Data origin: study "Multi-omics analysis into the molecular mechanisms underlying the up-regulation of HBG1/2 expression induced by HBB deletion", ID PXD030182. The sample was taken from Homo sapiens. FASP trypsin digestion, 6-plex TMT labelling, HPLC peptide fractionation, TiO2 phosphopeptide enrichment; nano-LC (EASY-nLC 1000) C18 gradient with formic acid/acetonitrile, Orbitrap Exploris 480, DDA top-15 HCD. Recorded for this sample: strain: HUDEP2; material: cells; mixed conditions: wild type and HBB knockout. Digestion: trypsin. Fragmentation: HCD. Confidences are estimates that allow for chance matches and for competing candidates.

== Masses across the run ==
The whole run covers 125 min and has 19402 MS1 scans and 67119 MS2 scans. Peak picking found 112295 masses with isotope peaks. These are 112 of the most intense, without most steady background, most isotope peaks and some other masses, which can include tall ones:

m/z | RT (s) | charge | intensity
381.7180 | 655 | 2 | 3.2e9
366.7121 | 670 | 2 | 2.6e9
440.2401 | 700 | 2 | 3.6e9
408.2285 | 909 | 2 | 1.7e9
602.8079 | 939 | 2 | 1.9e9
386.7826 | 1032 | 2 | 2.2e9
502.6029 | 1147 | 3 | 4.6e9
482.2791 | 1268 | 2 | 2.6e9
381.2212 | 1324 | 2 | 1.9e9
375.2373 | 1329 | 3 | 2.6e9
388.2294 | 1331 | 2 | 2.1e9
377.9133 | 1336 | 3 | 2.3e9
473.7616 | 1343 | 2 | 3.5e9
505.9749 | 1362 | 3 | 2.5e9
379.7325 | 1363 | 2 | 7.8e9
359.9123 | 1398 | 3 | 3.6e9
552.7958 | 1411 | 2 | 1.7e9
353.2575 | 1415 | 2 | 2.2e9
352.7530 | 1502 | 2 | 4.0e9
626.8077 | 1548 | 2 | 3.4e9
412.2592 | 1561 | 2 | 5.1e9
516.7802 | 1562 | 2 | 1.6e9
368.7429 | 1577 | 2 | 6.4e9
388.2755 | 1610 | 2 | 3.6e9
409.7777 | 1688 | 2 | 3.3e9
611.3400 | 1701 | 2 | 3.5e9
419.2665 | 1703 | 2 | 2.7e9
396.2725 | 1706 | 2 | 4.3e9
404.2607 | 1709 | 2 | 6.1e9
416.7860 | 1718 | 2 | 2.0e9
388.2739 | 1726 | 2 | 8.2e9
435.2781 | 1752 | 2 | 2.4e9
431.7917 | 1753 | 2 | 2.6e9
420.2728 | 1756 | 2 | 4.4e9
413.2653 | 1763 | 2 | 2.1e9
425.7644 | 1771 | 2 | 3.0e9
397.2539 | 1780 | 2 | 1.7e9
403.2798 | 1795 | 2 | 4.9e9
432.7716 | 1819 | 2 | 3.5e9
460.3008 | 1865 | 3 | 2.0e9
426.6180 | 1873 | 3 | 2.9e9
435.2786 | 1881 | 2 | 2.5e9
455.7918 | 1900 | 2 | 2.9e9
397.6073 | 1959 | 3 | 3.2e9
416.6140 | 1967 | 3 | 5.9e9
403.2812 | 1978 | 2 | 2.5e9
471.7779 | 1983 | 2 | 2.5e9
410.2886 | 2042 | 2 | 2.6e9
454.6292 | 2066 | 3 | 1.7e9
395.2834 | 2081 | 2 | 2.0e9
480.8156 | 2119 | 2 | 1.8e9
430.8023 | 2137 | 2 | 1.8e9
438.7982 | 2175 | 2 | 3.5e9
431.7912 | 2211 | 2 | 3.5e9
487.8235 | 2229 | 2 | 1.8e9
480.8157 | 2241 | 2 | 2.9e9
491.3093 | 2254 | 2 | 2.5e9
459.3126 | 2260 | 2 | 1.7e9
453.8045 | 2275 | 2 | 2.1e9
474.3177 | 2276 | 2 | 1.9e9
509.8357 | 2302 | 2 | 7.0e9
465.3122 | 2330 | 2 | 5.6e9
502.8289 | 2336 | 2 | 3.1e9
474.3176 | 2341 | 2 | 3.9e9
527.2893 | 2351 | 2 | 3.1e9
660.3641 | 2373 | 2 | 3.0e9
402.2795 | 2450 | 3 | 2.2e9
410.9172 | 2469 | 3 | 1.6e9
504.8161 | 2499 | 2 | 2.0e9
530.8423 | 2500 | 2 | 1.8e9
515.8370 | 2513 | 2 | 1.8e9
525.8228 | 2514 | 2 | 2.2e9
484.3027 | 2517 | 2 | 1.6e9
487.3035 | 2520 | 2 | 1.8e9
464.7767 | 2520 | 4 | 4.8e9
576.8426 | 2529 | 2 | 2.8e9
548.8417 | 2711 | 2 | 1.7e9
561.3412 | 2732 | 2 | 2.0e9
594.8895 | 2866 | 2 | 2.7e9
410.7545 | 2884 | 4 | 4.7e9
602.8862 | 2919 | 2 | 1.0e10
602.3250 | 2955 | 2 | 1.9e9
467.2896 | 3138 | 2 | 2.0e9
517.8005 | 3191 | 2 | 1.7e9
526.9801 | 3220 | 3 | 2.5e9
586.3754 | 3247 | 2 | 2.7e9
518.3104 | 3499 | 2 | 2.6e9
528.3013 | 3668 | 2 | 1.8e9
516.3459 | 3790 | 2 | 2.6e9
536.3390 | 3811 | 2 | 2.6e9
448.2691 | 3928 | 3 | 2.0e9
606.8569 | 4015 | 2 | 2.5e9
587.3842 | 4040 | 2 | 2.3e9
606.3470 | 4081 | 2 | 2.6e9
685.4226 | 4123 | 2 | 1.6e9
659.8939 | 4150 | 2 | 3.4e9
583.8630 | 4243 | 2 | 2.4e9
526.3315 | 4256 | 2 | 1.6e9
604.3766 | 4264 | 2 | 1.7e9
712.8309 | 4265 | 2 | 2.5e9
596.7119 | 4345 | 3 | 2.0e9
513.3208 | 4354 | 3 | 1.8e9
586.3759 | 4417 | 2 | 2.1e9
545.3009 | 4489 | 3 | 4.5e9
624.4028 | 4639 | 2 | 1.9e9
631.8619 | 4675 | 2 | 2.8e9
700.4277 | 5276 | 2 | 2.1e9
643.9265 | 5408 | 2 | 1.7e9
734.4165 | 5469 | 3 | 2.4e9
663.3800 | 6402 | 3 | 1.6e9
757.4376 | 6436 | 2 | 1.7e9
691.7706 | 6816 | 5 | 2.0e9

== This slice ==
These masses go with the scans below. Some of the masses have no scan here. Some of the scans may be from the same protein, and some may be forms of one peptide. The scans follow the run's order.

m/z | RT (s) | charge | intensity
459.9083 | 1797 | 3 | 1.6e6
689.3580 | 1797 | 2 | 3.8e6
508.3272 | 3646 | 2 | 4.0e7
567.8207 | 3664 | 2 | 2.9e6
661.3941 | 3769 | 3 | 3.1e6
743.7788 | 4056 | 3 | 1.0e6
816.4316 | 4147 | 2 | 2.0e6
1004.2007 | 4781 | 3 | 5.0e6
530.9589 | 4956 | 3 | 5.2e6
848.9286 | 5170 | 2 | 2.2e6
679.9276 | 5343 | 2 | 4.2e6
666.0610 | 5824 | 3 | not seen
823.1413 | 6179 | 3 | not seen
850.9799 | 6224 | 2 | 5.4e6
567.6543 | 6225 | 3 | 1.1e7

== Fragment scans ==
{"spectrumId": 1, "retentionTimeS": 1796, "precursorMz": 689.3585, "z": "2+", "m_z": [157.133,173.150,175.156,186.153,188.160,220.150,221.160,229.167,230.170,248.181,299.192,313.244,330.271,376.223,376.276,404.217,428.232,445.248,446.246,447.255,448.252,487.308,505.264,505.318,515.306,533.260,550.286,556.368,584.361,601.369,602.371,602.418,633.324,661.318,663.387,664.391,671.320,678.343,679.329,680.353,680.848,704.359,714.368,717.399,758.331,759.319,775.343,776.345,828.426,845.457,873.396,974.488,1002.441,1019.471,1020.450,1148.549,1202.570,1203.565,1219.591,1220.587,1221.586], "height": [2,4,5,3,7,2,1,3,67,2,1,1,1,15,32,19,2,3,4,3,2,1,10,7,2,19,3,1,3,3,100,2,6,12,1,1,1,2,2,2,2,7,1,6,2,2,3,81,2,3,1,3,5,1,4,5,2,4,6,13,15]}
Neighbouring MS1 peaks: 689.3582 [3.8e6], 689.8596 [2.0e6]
Ions assigned:
| m/z | ion |
|---|---|
| 230.170 | cleaved tag |
| 376.223 | a1 |
| 376.276 | y1 |
| 404.217 | b1 |
| 487.308 | y2-H2O |
| 505.264 | a2 |
| 505.318 | y2 |
| 533.260 | b2 |
| 584.361 | y3-H2O |
| 602.371 | y3 |
| 633.324 | a3 |
| 661.318 | b3 |
| 680.353 | precursor-H2O++ |
| 680.848 | precursor-NH3++ |
| 717.399 | y4 |
| 758.331 | b4-H2O |
| 759.319 | b4-NH3 |
| 776.345 | b4 |
| 828.426 | y5-NH3 |
| 845.457 | y5 |
| 873.396 | b5 |
| 1002.441 | b6 |
Shortlist:
  [+229.1629]-C[+71.0371]EQDPEK[+229.1629], 0.90
From: Exocyst complex component 8 (EXOC8, Q8IYI6)

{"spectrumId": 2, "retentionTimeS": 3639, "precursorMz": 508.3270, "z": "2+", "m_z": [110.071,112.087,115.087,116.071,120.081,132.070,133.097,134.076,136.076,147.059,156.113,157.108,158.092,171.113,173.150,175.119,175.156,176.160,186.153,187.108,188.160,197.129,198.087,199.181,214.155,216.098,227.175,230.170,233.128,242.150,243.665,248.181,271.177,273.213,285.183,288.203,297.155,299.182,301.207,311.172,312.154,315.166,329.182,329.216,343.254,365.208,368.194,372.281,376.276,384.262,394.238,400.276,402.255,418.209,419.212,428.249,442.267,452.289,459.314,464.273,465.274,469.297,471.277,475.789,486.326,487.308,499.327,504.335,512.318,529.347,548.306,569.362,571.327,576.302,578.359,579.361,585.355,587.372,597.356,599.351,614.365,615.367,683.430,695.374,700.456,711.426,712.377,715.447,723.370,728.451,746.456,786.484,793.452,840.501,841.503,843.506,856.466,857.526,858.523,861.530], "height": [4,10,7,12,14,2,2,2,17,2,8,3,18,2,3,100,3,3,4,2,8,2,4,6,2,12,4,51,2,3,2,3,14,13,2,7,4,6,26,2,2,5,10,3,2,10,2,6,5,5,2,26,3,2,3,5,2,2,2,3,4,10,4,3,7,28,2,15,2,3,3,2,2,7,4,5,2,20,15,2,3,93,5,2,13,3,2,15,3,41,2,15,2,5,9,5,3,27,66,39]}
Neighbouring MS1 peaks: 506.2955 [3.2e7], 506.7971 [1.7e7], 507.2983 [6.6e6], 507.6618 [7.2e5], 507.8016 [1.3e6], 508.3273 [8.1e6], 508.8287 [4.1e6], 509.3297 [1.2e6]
Ions assigned:
| m/z | ion |
|---|---|
| 112.087 | imm(R-NH3) |
| 157.108 | y1-H2O |
| 158.092 | y1-NH3 |
| 175.119 | y1 |
| 187.108 | int. VS |
| 198.087 | int. SQ-H2O |
| 199.181 | int. LI-CO |
| 214.155 | int. QL-CO |
| 216.098 | int. SQ |
| 227.175 | int. LI |
| 230.170 | cleaved tag |
| 242.150 | int. QL |
| 271.177 | y2-NH3 |
| 273.213 | a1 |
| 288.203 | y2 |
| 297.155 | int. VSQ-H2O |
| 301.207 | b1 |
| 311.172 | int. SQL-H2O |
| 315.166 | int. VSQ |
| 329.182 | int. SQL |
| 372.281 | a2 |
| 384.262 | y3-NH3 |
| 400.276 | b2 |
| 428.249 | int. VSQL |
| 442.267 | int. SQLI |
| 459.314 | a3 |
| 469.297 | b3-H2O |
| 487.308 | b3 |
| 499.327 | precursor-H2O++ |
| 512.318 | y4-NH3 |
| 529.347 | y4 |
| 587.372 | a4 |
| 597.356 | b4-H2O |
| 599.351 | y5-NH3 |
| 615.367 | b4 |
| 700.456 | a5 |
| 711.426 | b5-NH3 |
| 715.447 | y6 |
| 728.451 | b5 |
Shortlist:
  (tmt)-AVSQLIR, 0.80
From: Exocyst complex component 8 (EXOC8, Q8IYI6), if the peptide is right

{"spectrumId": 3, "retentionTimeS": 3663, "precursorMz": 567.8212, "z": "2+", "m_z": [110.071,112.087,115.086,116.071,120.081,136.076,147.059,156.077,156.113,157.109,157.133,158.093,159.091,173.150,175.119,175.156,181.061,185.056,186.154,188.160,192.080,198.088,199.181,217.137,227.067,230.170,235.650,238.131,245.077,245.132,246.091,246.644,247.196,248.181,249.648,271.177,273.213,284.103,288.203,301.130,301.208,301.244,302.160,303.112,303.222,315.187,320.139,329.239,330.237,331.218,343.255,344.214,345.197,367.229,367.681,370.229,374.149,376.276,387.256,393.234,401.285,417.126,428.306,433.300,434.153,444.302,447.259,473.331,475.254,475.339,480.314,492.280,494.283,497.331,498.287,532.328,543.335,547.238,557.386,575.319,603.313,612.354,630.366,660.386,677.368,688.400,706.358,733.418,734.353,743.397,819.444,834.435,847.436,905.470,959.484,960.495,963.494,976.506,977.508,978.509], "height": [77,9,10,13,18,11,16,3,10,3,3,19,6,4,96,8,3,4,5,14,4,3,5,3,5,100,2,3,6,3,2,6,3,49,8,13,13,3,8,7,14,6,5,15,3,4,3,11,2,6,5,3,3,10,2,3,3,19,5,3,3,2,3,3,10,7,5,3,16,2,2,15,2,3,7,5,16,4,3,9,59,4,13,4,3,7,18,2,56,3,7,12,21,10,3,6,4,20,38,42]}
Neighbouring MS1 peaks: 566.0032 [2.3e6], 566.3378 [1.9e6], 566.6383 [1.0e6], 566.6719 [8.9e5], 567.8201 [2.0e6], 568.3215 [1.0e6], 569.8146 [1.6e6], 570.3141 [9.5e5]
Ions assigned:
| m/z | ion |
|---|---|
| 112.087 | imm(R-NH3) |
| 157.109 | y1-H2O |
| 158.093 | y1-NH3 |
| 175.119 | y1 |
| 230.170 | cleaved tag |
| 271.177 | y2-NH3 |
| 273.213 | a1 |
| 288.203 | y2 |
| 301.208 | b1 |
| 401.285 | y3 |
| 434.153 | int. C[+71.0371]QM |
| 447.259 | a2 |
| 475.254 | b2 |
| 532.328 | y4 |
| 547.238 | int. C[+71.0371]QML |
| 575.319 | a3 |
| 603.313 | b3 |
| 660.386 | y5 |
| 706.358 | a4 |
| 734.353 | b4 |
| 819.444 | a5 |
| 834.435 | y6 |
| 847.436 | b5 |
Shortlist:
  [+229.1629]-AC[+71.0371]QMLLR, 0.90
From: Proto-oncogene vav (VAV1, P15498)

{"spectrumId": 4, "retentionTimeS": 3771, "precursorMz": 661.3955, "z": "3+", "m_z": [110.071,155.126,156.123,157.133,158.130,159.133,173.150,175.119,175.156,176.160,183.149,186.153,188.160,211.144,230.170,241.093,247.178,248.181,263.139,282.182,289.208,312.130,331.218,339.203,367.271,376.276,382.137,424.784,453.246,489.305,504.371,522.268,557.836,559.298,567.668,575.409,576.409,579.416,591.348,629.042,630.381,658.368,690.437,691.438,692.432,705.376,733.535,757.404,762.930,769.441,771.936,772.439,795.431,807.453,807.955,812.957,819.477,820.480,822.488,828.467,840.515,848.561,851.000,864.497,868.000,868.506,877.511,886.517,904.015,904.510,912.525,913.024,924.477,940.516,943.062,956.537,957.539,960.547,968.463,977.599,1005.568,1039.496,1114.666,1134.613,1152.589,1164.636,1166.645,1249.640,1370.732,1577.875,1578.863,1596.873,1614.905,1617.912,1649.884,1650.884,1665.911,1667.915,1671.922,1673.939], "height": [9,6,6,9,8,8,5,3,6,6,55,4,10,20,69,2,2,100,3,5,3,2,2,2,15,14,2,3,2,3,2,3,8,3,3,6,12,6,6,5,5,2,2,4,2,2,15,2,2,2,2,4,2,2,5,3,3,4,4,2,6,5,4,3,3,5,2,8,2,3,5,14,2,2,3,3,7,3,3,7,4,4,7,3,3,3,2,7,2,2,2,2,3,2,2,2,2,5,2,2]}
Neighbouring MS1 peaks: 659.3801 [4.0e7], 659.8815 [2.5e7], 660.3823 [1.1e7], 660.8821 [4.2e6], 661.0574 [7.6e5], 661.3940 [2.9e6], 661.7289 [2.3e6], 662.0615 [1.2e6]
Ions assigned:
| m/z | ion |
|---|---|
| 110.071 | imm(H) |
| 230.170 | cleaved tag |
| 367.271 | y2++ |
| 376.276 | y1 |
| 424.784 | y3++ |
| 489.305 | y4++ |
| 557.836 | y5++ |
| 559.298 | b9-NH3++ |
| 733.535 | y2 |
| 762.930 | y10-H2O++ |
| 769.441 | b6 |
| 771.936 | y10++ |
| 772.439 | y10++ 13C |
| 795.431 | b11-NH3++ |
| 819.477 | y11-H2O++ |
| 840.515 | a7 |
| 848.561 | y3 |
| 868.506 | b7 |
| 977.599 | y4 |
| 1005.568 | b8 |
| 1114.666 | y5 |
| 1134.613 | b9 |
| 1249.640 | b10 |
Shortlist:
  (tmt)-PLAGNSVHEDK(tmt)K(tmt), 0.99
From: Oligoribonuclease, mitochondrial (REXO2, Q9Y3B8)

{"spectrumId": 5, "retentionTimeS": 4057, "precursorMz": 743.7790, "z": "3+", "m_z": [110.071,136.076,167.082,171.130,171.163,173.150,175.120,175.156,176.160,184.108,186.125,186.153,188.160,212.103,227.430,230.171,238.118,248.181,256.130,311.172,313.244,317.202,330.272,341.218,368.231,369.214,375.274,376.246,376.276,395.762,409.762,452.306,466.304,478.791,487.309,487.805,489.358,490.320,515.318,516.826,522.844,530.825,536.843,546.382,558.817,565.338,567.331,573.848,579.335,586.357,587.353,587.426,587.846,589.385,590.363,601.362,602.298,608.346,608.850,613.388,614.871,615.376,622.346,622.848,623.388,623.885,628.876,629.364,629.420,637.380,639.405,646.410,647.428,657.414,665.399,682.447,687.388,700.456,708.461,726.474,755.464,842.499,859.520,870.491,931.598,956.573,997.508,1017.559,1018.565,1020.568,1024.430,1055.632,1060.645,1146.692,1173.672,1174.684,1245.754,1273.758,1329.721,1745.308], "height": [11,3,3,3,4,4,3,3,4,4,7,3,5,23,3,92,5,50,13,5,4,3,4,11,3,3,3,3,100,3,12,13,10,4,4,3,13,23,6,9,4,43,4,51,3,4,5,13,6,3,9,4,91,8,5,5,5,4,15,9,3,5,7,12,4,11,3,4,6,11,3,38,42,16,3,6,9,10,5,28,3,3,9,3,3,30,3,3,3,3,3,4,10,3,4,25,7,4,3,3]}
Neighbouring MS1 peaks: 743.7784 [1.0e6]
Ions assigned:
| m/z | ion |
|---|---|
| 230.171 | cleaved tag |
| 311.172 | int. NVP |
| 376.276 | y1 |
| 409.762 | b4++ |
| 466.304 | b5++ |
| 478.791 | y7++ |
| 490.320 | y2 |
| 530.825 | b6++ |
| 579.335 | b7-NH3++ |
| 587.426 | b1 |
| 587.846 | b7++ |
| 589.385 | y3 |
| 637.380 | b8++ |
| 646.410 | y4 |
| 842.499 | y6-NH3 |
| 859.520 | y6 |
| 931.598 | b5 |
| 956.573 | y7 |
| 1060.645 | b6 |
| 1146.692 | a7 |
| 1174.684 | b7 |
| 1245.754 | a8 |
| 1273.758 | b8 |
Shortlist:
  (tmt)-K(tmt)SGSLENVPNVGVNK(tmt), 0.99
From: Biliverdin reductase A (BLVRA, P53004)

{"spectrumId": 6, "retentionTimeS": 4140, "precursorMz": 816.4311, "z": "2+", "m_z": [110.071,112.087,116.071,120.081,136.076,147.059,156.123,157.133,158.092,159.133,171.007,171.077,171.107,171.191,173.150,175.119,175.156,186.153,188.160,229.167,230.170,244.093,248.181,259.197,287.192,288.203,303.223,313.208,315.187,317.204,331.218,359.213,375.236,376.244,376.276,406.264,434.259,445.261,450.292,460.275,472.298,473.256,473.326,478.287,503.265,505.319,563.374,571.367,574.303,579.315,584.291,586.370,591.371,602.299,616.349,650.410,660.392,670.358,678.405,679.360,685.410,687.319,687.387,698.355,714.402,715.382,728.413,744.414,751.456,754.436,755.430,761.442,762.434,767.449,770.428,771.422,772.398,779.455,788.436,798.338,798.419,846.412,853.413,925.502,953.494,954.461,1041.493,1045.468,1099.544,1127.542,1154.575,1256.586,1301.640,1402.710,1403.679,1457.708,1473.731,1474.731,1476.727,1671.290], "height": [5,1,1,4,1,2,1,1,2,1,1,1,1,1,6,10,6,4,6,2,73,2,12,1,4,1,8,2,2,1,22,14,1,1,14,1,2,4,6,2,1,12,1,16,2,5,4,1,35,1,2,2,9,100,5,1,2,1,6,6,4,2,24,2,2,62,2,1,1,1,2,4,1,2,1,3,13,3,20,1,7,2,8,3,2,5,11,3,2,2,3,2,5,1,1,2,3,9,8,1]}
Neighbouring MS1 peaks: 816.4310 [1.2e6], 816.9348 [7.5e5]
Ions assigned:
| m/z | ion |
|---|---|
| 120.081 | imm(F) |
| 230.170 | cleaved tag |
| 303.223 | a1 |
| 331.218 | b1 |
| 376.276 | y1 |
| 450.292 | a2 |
| 460.275 | b2-H2O |
| 478.287 | b2 |
| 505.319 | y2 |
| 563.374 | a3 |
| 591.371 | b3 |
| 650.410 | a4 |
| 660.392 | b4-H2O |
| 678.405 | b4 |
| 679.360 | y3 |
| 751.456 | a5 |
| 761.442 | b5-H2O |
| 779.455 | b5 |
| 853.413 | y4 |
| 925.502 | a6 |
| 953.494 | b6 |
| 954.461 | y5 |
| 1041.493 | y6 |
| 1099.544 | a7 |
| 1127.542 | b7 |
| 1154.575 | y7 |
| 1256.586 | b8 |
| 1301.640 | y8 |
Shortlist:
  [+229.1629]-TFLSTC[+71.0371]C[+71.0371]EK[+229.1629], 0.90
From: Proto-oncogene vav (VAV1, P15498)

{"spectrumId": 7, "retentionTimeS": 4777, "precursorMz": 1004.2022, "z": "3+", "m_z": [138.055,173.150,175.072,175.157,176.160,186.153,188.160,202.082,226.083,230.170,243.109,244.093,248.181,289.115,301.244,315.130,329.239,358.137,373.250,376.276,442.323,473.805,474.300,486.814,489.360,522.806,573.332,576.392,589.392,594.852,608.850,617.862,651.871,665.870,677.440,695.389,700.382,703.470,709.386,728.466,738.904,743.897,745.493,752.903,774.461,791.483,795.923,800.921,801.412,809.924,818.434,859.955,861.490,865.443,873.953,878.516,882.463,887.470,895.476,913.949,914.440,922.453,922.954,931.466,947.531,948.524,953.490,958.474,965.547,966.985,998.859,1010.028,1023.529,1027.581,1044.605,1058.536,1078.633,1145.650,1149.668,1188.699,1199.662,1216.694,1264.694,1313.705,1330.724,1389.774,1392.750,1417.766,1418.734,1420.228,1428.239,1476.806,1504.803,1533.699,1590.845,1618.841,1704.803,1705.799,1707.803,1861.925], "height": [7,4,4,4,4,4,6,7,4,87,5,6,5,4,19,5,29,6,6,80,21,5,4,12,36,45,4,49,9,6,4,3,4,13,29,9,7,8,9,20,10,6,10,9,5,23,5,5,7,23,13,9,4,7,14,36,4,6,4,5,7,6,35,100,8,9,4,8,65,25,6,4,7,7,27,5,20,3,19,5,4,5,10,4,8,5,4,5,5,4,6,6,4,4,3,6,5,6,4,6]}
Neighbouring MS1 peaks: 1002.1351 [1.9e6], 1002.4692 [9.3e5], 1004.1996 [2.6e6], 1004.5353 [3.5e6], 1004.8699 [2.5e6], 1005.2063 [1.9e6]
Ions assigned:
| m/z | ion |
|---|---|
| 175.072 | int. SS |
| 202.082 | int. NS |
| 230.170 | cleaved tag |
| 243.109 | int. NQ |
| 244.093 | int. QD |
| 289.115 | int. NSS |
| 301.244 | a1 |
| 315.130 | int. QDA |
| 329.239 | b1 |
| 358.137 | int. NQD |
| 373.250 | b4++ |
| 376.276 | y1 |
| 442.323 | b2 |
| 489.360 | y2 |
| 522.806 | b7++ |
| 573.332 | b8++ |
| 576.392 | y3 |
| 589.392 | b3 |
| 608.850 | b9++ |
| 665.870 | b10++ |
| 677.440 | y4 |
| 700.382 | b11-H2O++ |
| 709.386 | b11++ |
| 728.466 | b4-NH3 |
| 743.897 | b12-H2O++ |
| 745.493 | b4 |
| 752.903 | b12++ |
| 774.461 | y5-NH3 |
| 791.483 | y5 |
| 800.921 | b13-H2O++ |
| 801.412 | b13-NH3++ |
| 809.924 | b13++ |
| 861.490 | y6-NH3 |
| 865.443 | b14-NH3++ |
| 873.953 | b14++ |
| 878.516 | y6 |
| 922.453 | b15-H2O++ |
| 922.954 | b15-NH3++ |
| 931.466 | b15++ |
| 947.531 | y7-H2O |
| 948.524 | y7-NH3 |
| 958.474 | b16-NH3++ |
| 965.547 | y7 |
| 966.985 | b16++ |
| 1023.529 | b17++ |
| 1027.581 | b7-NH3 |
| 1044.605 | b7 |
| 1058.536 | b18-NH3++ |
| 1078.633 | y8 |
| 1145.650 | b8 |
| 1149.668 | y9 |
| 1188.699 | a9 |
| 1199.662 | b9-NH3 |
| 1216.694 | b9 |
| 1264.694 | y10 |
| 1313.705 | b10-NH3 |
| 1330.724 | b10 |
| 1389.774 | a11 |
| 1392.750 | y11 |
| 1417.766 | b11 |
| 1476.806 | a12 |
| 1504.803 | b12 |
| 1590.845 | a13 |
| 1618.841 | b13 |
| 1861.925 | b15 |
Shortlist:
  (tmt)-VLFRPSDTANSSNQDALSSNTSLK(tmt), 0.99
From: ER membrane protein complex subunit 5 (MMGT1, Q8N4V1)

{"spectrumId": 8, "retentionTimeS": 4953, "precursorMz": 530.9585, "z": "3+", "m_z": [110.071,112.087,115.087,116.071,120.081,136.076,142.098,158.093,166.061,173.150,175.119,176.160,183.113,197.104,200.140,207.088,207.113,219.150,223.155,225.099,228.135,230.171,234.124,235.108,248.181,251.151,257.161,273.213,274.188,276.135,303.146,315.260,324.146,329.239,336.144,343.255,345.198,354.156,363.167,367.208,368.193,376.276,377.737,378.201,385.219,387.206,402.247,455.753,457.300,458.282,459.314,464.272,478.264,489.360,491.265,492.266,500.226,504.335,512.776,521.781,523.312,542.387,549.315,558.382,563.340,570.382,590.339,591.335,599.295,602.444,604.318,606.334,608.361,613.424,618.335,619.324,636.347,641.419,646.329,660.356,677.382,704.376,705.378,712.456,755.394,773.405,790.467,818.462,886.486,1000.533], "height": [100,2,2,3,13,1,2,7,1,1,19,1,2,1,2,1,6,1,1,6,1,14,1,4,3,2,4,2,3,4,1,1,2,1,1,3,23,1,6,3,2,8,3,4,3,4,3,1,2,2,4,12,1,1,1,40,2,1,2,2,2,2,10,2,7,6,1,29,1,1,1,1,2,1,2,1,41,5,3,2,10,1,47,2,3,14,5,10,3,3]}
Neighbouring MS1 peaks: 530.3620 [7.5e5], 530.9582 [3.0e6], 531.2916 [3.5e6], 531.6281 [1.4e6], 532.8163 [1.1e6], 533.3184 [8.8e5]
Ions assigned:
| m/z | ion |
|---|---|
| 110.071 | imm(H) |
| 112.087 | imm(R-NH3) |
| 120.081 | imm(F) |
| 158.093 | y1-NH3 |
| 175.119 | y1 |
| 197.104 | int. HS-CO |
| 200.140 | int. NL-CO |
| 207.088 | int. HS-H2O |
| 207.113 | int. SF-CO |
| 223.155 | int. LH-CO |
| 225.099 | int. HS |
| 228.135 | int. NL |
| 230.171 | cleaved tag |
| 235.108 | int. SF |
| 251.151 | int. LH |
| 257.161 | y2-NH3 |
| 274.188 | y2 |
| 276.135 | int. FQ |
| 345.198 | b1 |
| 363.167 | int. SFQ |
| 367.208 | y9+++ |
| 378.201 | y6-H2O++ |
| 385.219 | y3-NH3 |
| 387.206 | y6++ |
| 402.247 | y3 |
| 464.272 | a2 |
| 478.264 | b6++ |
| 492.266 | b2 |
| 500.226 | int. HSFQ |
| 512.776 | b7-H2O++ |
| 521.781 | b7++ |
| 549.315 | y4 |
| 563.340 | a3 |
| 591.335 | b3 |
| 618.335 | y5-H2O |
| 619.324 | y5-NH3 |
| 636.347 | y5 |
| 677.382 | a4 |
| 705.378 | b4 |
| 755.394 | y6-H2O |
| 773.405 | y6 |
| 790.467 | a5 |
| 818.462 | b5 |
| 886.486 | y7 |
| 1000.533 | y8 |
Shortlist:
  (tmt)-DFVNLHSFQVR, 0.99
From: Proto-oncogene vav (VAV1, P15498)

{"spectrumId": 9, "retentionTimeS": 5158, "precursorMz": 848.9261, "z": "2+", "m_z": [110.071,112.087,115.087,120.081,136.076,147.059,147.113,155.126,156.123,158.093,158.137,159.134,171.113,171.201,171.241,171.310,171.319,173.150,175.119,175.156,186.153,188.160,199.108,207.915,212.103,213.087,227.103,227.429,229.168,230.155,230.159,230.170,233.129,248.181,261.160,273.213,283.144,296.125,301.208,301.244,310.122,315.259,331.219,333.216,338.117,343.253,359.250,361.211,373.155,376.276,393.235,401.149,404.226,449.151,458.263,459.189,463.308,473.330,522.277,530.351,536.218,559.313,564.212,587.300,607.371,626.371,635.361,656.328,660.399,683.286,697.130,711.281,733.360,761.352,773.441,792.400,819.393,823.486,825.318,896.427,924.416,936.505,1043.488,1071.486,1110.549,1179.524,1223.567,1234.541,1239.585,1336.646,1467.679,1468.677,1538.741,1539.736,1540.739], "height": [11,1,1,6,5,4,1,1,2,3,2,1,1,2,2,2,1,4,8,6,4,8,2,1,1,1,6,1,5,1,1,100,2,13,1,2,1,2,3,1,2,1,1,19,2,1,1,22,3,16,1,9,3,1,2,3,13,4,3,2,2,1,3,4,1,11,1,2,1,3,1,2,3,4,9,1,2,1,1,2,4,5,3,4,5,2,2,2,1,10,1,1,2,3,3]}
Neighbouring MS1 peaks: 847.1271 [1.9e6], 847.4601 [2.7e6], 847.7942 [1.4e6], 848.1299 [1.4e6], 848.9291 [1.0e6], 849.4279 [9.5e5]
Ions assigned:
| m/z | ion |
|---|---|
| 120.081 | imm(F) |
| 136.076 | imm(Y) |
| 230.170 | cleaved tag |
| 333.216 | a1 |
| 359.250 | y1-NH3 |
| 361.211 | b1 |
| 376.276 | y1 |
| 401.149 | int. PEC[+71.0371] |
| 458.263 | b2 |
| 463.308 | y2 |
| 559.313 | a3 |
| 564.212 | int. PEC[+71.0371]Y |
| 626.371 | y3 |
| 711.281 | int. PEC[+71.0371]YF |
| 733.360 | a4 |
| 761.352 | b4 |
| 773.441 | y4 |
| 896.427 | a5 |
| 924.416 | b5 |
| 936.505 | y5 |
| 1043.488 | a6 |
| 1071.486 | b6 |
| 1110.549 | y6 |
| 1234.541 | b7 |
| 1239.585 | y7 |
| 1336.646 | y8 |
Shortlist:
  [+229.1629]-MPEC[+71.0371]YFYSK[+229.1629], 0.90
From: Cleavage and polyadenylation specificity factor subunit 4 (CPSF4, O95639) (or a close relative)

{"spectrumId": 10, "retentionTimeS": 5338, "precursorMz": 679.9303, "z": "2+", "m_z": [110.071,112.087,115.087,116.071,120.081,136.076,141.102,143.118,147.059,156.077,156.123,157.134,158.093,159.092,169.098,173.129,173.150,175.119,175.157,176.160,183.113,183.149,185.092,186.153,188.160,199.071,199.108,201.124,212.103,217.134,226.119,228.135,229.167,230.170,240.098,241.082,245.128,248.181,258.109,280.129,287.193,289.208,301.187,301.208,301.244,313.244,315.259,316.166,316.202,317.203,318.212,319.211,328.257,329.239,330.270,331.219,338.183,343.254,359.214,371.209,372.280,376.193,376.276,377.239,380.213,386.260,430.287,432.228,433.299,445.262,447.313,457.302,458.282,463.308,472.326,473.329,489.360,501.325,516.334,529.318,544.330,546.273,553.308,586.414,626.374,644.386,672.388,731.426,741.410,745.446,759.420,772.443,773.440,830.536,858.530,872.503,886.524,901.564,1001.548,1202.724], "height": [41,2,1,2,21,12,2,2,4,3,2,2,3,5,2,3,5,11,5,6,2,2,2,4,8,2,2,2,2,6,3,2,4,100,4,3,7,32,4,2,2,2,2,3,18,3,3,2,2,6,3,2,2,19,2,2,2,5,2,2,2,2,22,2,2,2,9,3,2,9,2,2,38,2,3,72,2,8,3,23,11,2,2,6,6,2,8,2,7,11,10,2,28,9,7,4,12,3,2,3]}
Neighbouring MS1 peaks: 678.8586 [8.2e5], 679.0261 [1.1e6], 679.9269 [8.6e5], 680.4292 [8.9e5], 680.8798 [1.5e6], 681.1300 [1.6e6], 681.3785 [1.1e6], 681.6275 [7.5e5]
Ions assigned:
| m/z | ion |
|---|---|
| 120.081 | imm(F) |
| 230.170 | cleaved tag |
| 301.244 | a1 |
| 316.166 | int. APF |
| 329.239 | b1 |
| 376.276 | y1 |
| 430.287 | a2 |
| 458.282 | b2 |
| 473.329 | y2 |
| 501.325 | a3 |
| 529.318 | b3 |
| 586.414 | y3 |
| 626.374 | b4 |
| 745.446 | a5 |
| 773.440 | b5 |
| 830.536 | y5 |
| 858.530 | a6 |
| 886.524 | b6 |
| 901.564 | y6 |
Shortlist:
  (tmt)-VEAPFIPK(tmt), 0.99
From: cAMP-dependent protein kinase catalytic subunit alpha (PRKACA, P17612) (or a close relative)

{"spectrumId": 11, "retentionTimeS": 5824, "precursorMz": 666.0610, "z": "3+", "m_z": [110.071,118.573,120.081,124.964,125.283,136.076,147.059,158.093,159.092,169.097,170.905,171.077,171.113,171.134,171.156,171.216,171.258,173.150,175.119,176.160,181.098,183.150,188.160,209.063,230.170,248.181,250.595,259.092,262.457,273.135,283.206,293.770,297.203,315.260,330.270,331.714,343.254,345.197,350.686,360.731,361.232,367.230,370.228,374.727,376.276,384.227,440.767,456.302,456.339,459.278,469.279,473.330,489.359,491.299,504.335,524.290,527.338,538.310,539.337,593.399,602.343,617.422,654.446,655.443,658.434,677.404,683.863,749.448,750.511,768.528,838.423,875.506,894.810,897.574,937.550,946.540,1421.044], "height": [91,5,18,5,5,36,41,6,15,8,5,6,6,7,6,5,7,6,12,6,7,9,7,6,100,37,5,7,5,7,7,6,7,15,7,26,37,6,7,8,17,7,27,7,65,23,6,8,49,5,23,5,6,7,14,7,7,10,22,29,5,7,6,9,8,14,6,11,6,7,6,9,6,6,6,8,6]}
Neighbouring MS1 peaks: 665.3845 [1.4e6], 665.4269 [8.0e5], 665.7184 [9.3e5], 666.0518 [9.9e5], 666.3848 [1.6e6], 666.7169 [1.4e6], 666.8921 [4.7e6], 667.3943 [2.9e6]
Ions assigned:
| m/z | ion |
|---|---|
| 110.071 | imm(H) |
| 230.170 | cleaved tag |
| 297.203 | b3++ |
| 315.260 | a1 |
| 343.254 | b1 |
| 376.276 | y1 |
| 384.227 | b4++ |
| 440.767 | b5++ |
| 456.339 | b2 |
| 469.279 | b6++ |
| 504.335 | y2 |
| 593.399 | b3 |
| 617.422 | y3 |
| 875.506 | y5 |
| 937.550 | b6 |
| 946.540 | y6 |
Shortlist:
  [+229.1629]-ILHC[+71.0371]LGLAEEIQK[+229.1629], 0.90
From: Biliverdin reductase A (BLVRA, P53004)

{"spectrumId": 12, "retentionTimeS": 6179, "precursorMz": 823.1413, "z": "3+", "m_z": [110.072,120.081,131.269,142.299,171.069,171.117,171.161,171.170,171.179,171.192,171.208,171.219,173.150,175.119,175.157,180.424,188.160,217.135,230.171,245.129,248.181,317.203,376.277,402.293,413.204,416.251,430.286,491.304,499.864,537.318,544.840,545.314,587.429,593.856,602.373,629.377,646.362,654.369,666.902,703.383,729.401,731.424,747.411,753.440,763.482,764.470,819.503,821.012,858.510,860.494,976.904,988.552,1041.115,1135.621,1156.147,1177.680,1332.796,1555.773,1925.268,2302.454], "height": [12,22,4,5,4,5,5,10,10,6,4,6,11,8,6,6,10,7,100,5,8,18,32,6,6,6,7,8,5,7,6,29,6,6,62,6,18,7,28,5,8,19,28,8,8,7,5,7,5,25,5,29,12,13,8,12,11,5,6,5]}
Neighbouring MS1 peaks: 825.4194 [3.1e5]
Ions assigned:
| m/z | ion |
|---|---|
| 120.081 | imm(F) |
| 217.135 | int. FP-CO |
| 230.171 | cleaved tag |
| 245.129 | int. FP |
| 317.203 | b1 |
| 376.277 | y1 |
| 402.293 | a2 |
| 430.286 | b2 |
| 544.840 | y5++ |
| 545.314 | b3 |
| 602.373 | y3 |
| 646.362 | b4 |
| 666.902 | y7++ |
| 729.401 | b5-H2O |
| 747.411 | b5 |
| 860.494 | b6 |
| 988.552 | b7 |
| 1135.621 | b8 |
| 1332.796 | y7 |
Shortlist:
  (tmt)-SLDTTLQFPFK(tmt)EPEK(tmt), 0.99
From: Proto-oncogene vav (VAV1, P15498)

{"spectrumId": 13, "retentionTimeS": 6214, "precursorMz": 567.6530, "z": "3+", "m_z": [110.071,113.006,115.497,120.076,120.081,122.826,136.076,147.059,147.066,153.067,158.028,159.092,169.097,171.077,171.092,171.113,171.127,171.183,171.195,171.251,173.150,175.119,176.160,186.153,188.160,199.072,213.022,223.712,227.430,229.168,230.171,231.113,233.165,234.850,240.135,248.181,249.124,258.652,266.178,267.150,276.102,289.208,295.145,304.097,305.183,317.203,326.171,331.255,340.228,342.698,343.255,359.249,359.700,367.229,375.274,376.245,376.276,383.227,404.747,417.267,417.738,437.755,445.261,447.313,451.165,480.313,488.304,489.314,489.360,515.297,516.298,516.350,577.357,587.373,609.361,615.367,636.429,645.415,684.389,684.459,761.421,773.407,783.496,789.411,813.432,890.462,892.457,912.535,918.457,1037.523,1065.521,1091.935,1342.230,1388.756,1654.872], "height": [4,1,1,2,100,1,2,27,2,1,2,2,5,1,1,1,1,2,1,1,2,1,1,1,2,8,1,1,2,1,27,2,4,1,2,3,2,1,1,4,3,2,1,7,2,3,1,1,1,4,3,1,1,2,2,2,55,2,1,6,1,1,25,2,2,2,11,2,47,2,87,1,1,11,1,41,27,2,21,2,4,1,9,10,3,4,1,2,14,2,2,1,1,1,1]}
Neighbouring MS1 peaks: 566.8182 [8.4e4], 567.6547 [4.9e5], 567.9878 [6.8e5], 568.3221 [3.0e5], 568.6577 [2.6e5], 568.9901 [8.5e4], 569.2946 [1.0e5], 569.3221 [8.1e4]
Ions assigned:
| m/z | ion |
|---|---|
| 120.081 | imm(F) |
| 171.113 | int. AV |
| 230.171 | cleaved tag |
| 267.150 | int. FF-CO |
| 276.102 | int. C[+71.0371]E-CO |
| 289.208 | a1 |
| 295.145 | int. FF |
| 304.097 | int. C[+71.0371]E |
| 317.203 | b1 |
| 359.249 | y1-NH3 |
| 376.276 | y1 |
| 417.267 | a3 |
| 445.261 | b3 |
| 451.165 | int. C[+71.0371]EF |
| 488.304 | a4 |
| 489.360 | y2 |
| 516.298 | b4 |
| 587.373 | a5 |
| 615.367 | b5 |
| 636.429 | y3 |
| 761.421 | a6 |
| 783.496 | y4 |
| 789.411 | b6 |
| 890.462 | a7 |
| 912.535 | y5 |
| 918.457 | b7 |
| 1037.523 | a8 |
| 1065.521 | b8 |
Shortlist:
  [+229.1629]-SGAAVC[+71.0371]EFFLK[+229.1629], 0.90
From: Cleavage and polyadenylation specificity factor subunit 4 (CPSF4, O95639)

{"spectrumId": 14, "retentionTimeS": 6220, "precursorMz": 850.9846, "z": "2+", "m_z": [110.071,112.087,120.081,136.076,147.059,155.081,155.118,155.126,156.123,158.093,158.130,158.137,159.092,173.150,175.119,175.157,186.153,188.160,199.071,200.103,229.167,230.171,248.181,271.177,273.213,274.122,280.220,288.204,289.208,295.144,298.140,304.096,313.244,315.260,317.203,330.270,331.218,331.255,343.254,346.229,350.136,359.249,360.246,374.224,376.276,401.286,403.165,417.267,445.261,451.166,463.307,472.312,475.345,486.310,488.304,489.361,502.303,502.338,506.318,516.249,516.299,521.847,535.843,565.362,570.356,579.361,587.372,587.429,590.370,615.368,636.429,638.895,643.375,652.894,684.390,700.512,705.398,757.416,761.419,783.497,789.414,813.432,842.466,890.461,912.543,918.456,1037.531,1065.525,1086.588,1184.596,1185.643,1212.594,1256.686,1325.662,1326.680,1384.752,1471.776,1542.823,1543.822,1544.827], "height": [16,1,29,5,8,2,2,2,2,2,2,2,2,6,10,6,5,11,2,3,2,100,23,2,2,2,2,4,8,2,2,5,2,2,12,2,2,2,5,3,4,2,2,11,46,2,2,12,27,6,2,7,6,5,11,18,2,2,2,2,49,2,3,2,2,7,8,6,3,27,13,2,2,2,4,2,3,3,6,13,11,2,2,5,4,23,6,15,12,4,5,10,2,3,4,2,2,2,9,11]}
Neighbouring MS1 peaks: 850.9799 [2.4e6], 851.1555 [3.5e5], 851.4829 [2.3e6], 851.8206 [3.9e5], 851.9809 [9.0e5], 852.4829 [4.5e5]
The same neutral mass as scan 13, at another charge and at about the same time. The peaks in common include scan 13's b6, b7, b8, y1, y2, y3, y4 and y5.
Ions assigned:
| m/z | ion |
|---|---|
| 120.081 | imm(F) |
| 200.103 | int. GAA |
| 230.171 | cleaved tag |
| 274.122 | int. VC[+71.0371] |
| 289.208 | a1 |
| 295.144 | int. FF |
| 304.096 | int. C[+71.0371]E |
| 317.203 | b1 |
| 346.229 | a2 |
| 359.249 | y1-NH3 |
| 374.224 | b2 |
| 376.276 | y1 |
| 403.165 | int. VC[+71.0371]E |
| 417.267 | a3 |
| 445.261 | b3 |
| 451.166 | int. C[+71.0371]EF |
| 488.304 | a4 |
| 489.361 | y2 |
| 516.299 | b4 |
| 587.372 | a5 |
| 615.368 | b5 |
| 636.429 | y3 |
| 761.419 | a6 |
| 783.497 | y4 |
| 789.414 | b6 |
| 842.466 | precursor-NH3++ |
| 890.461 | a7 |
| 912.543 | y5 |
| 918.456 | b7 |
| 1037.531 | a8 |
| 1065.525 | b8 |
| 1086.588 | y6 |
| 1184.596 | a9 |
| 1212.594 | b9 |
| 1256.686 | y8 |
| 1384.752 | y10 |
Shortlist:
  [+229.1629]-SGAAVC[+71.0371]EFFLK[+229.1629], 0.90
From: Cleavage and polyadenylation specificity factor subunit 4 (CPSF4, O95639)

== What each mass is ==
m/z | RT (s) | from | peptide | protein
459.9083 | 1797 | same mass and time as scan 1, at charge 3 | [+229.1629]-C[+71.0371]EQDPEK[+229.1629] | EXOC8
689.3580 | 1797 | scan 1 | [+229.1629]-C[+71.0371]EQDPEK[+229.1629] | EXOC8
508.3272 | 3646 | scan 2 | (tmt)-AVSQLIR (uncertain) | EXOC8, if the peptide is right
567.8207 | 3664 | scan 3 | [+229.1629]-AC[+71.0371]QMLLR | VAV1
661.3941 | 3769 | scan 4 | (tmt)-PLAGNSVHEDK(tmt)K(tmt) | REXO2
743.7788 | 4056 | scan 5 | (tmt)-K(tmt)SGSLENVPNVGVNK(tmt) | BLVRA
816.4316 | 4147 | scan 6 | [+229.1629]-TFLSTC[+71.0371]C[+71.0371]EK[+229.1629] | VAV1
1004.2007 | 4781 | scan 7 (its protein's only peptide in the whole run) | (tmt)-VLFRPSDTANSSNQDALSSNTSLK(tmt) | MMGT1 (rests on one peptide)
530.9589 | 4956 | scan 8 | (tmt)-DFVNLHSFQVR | VAV1
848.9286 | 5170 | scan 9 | [+229.1629]-MPEC[+71.0371]YFYSK[+229.1629] | CPSF4 (or a close relative)
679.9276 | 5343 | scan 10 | (tmt)-VEAPFIPK(tmt) | PRKACA (or a close relative)
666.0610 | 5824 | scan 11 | [+229.1629]-ILHC[+71.0371]LGLAEEIQK[+229.1629] | BLVRA
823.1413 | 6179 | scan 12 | (tmt)-SLDTTLQFPFK(tmt)EPEK(tmt) | VAV1
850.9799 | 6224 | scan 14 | [+229.1629]-SGAAVC[+71.0371]EFFLK[+229.1629] | CPSF4
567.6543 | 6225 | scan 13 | [+229.1629]-SGAAVC[+71.0371]EFFLK[+229.1629] | CPSF4

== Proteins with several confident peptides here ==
- Scans 3, 6, 8 and 12: 4 peptides of Proto-oncogene vav (VAV1, P15498). These scans cover residues 77-85, 445-455, 531-537 and 756-770 of its 845 residues.
- Scans 5 and 11: 2 peptides of Biliverdin reductase A (BLVRA, P53004). These scans cover residues 234-248 and 278-290 of its 296 residues.
- Scans 9, 13 and 14: 2 peptides of Cleavage and polyadenylation specificity factor subunit 4 (CPSF4, O95639). These scans cover residues 36-46 and 93-101 of its 269 residues. 1 of the peptides could also come from a close relative.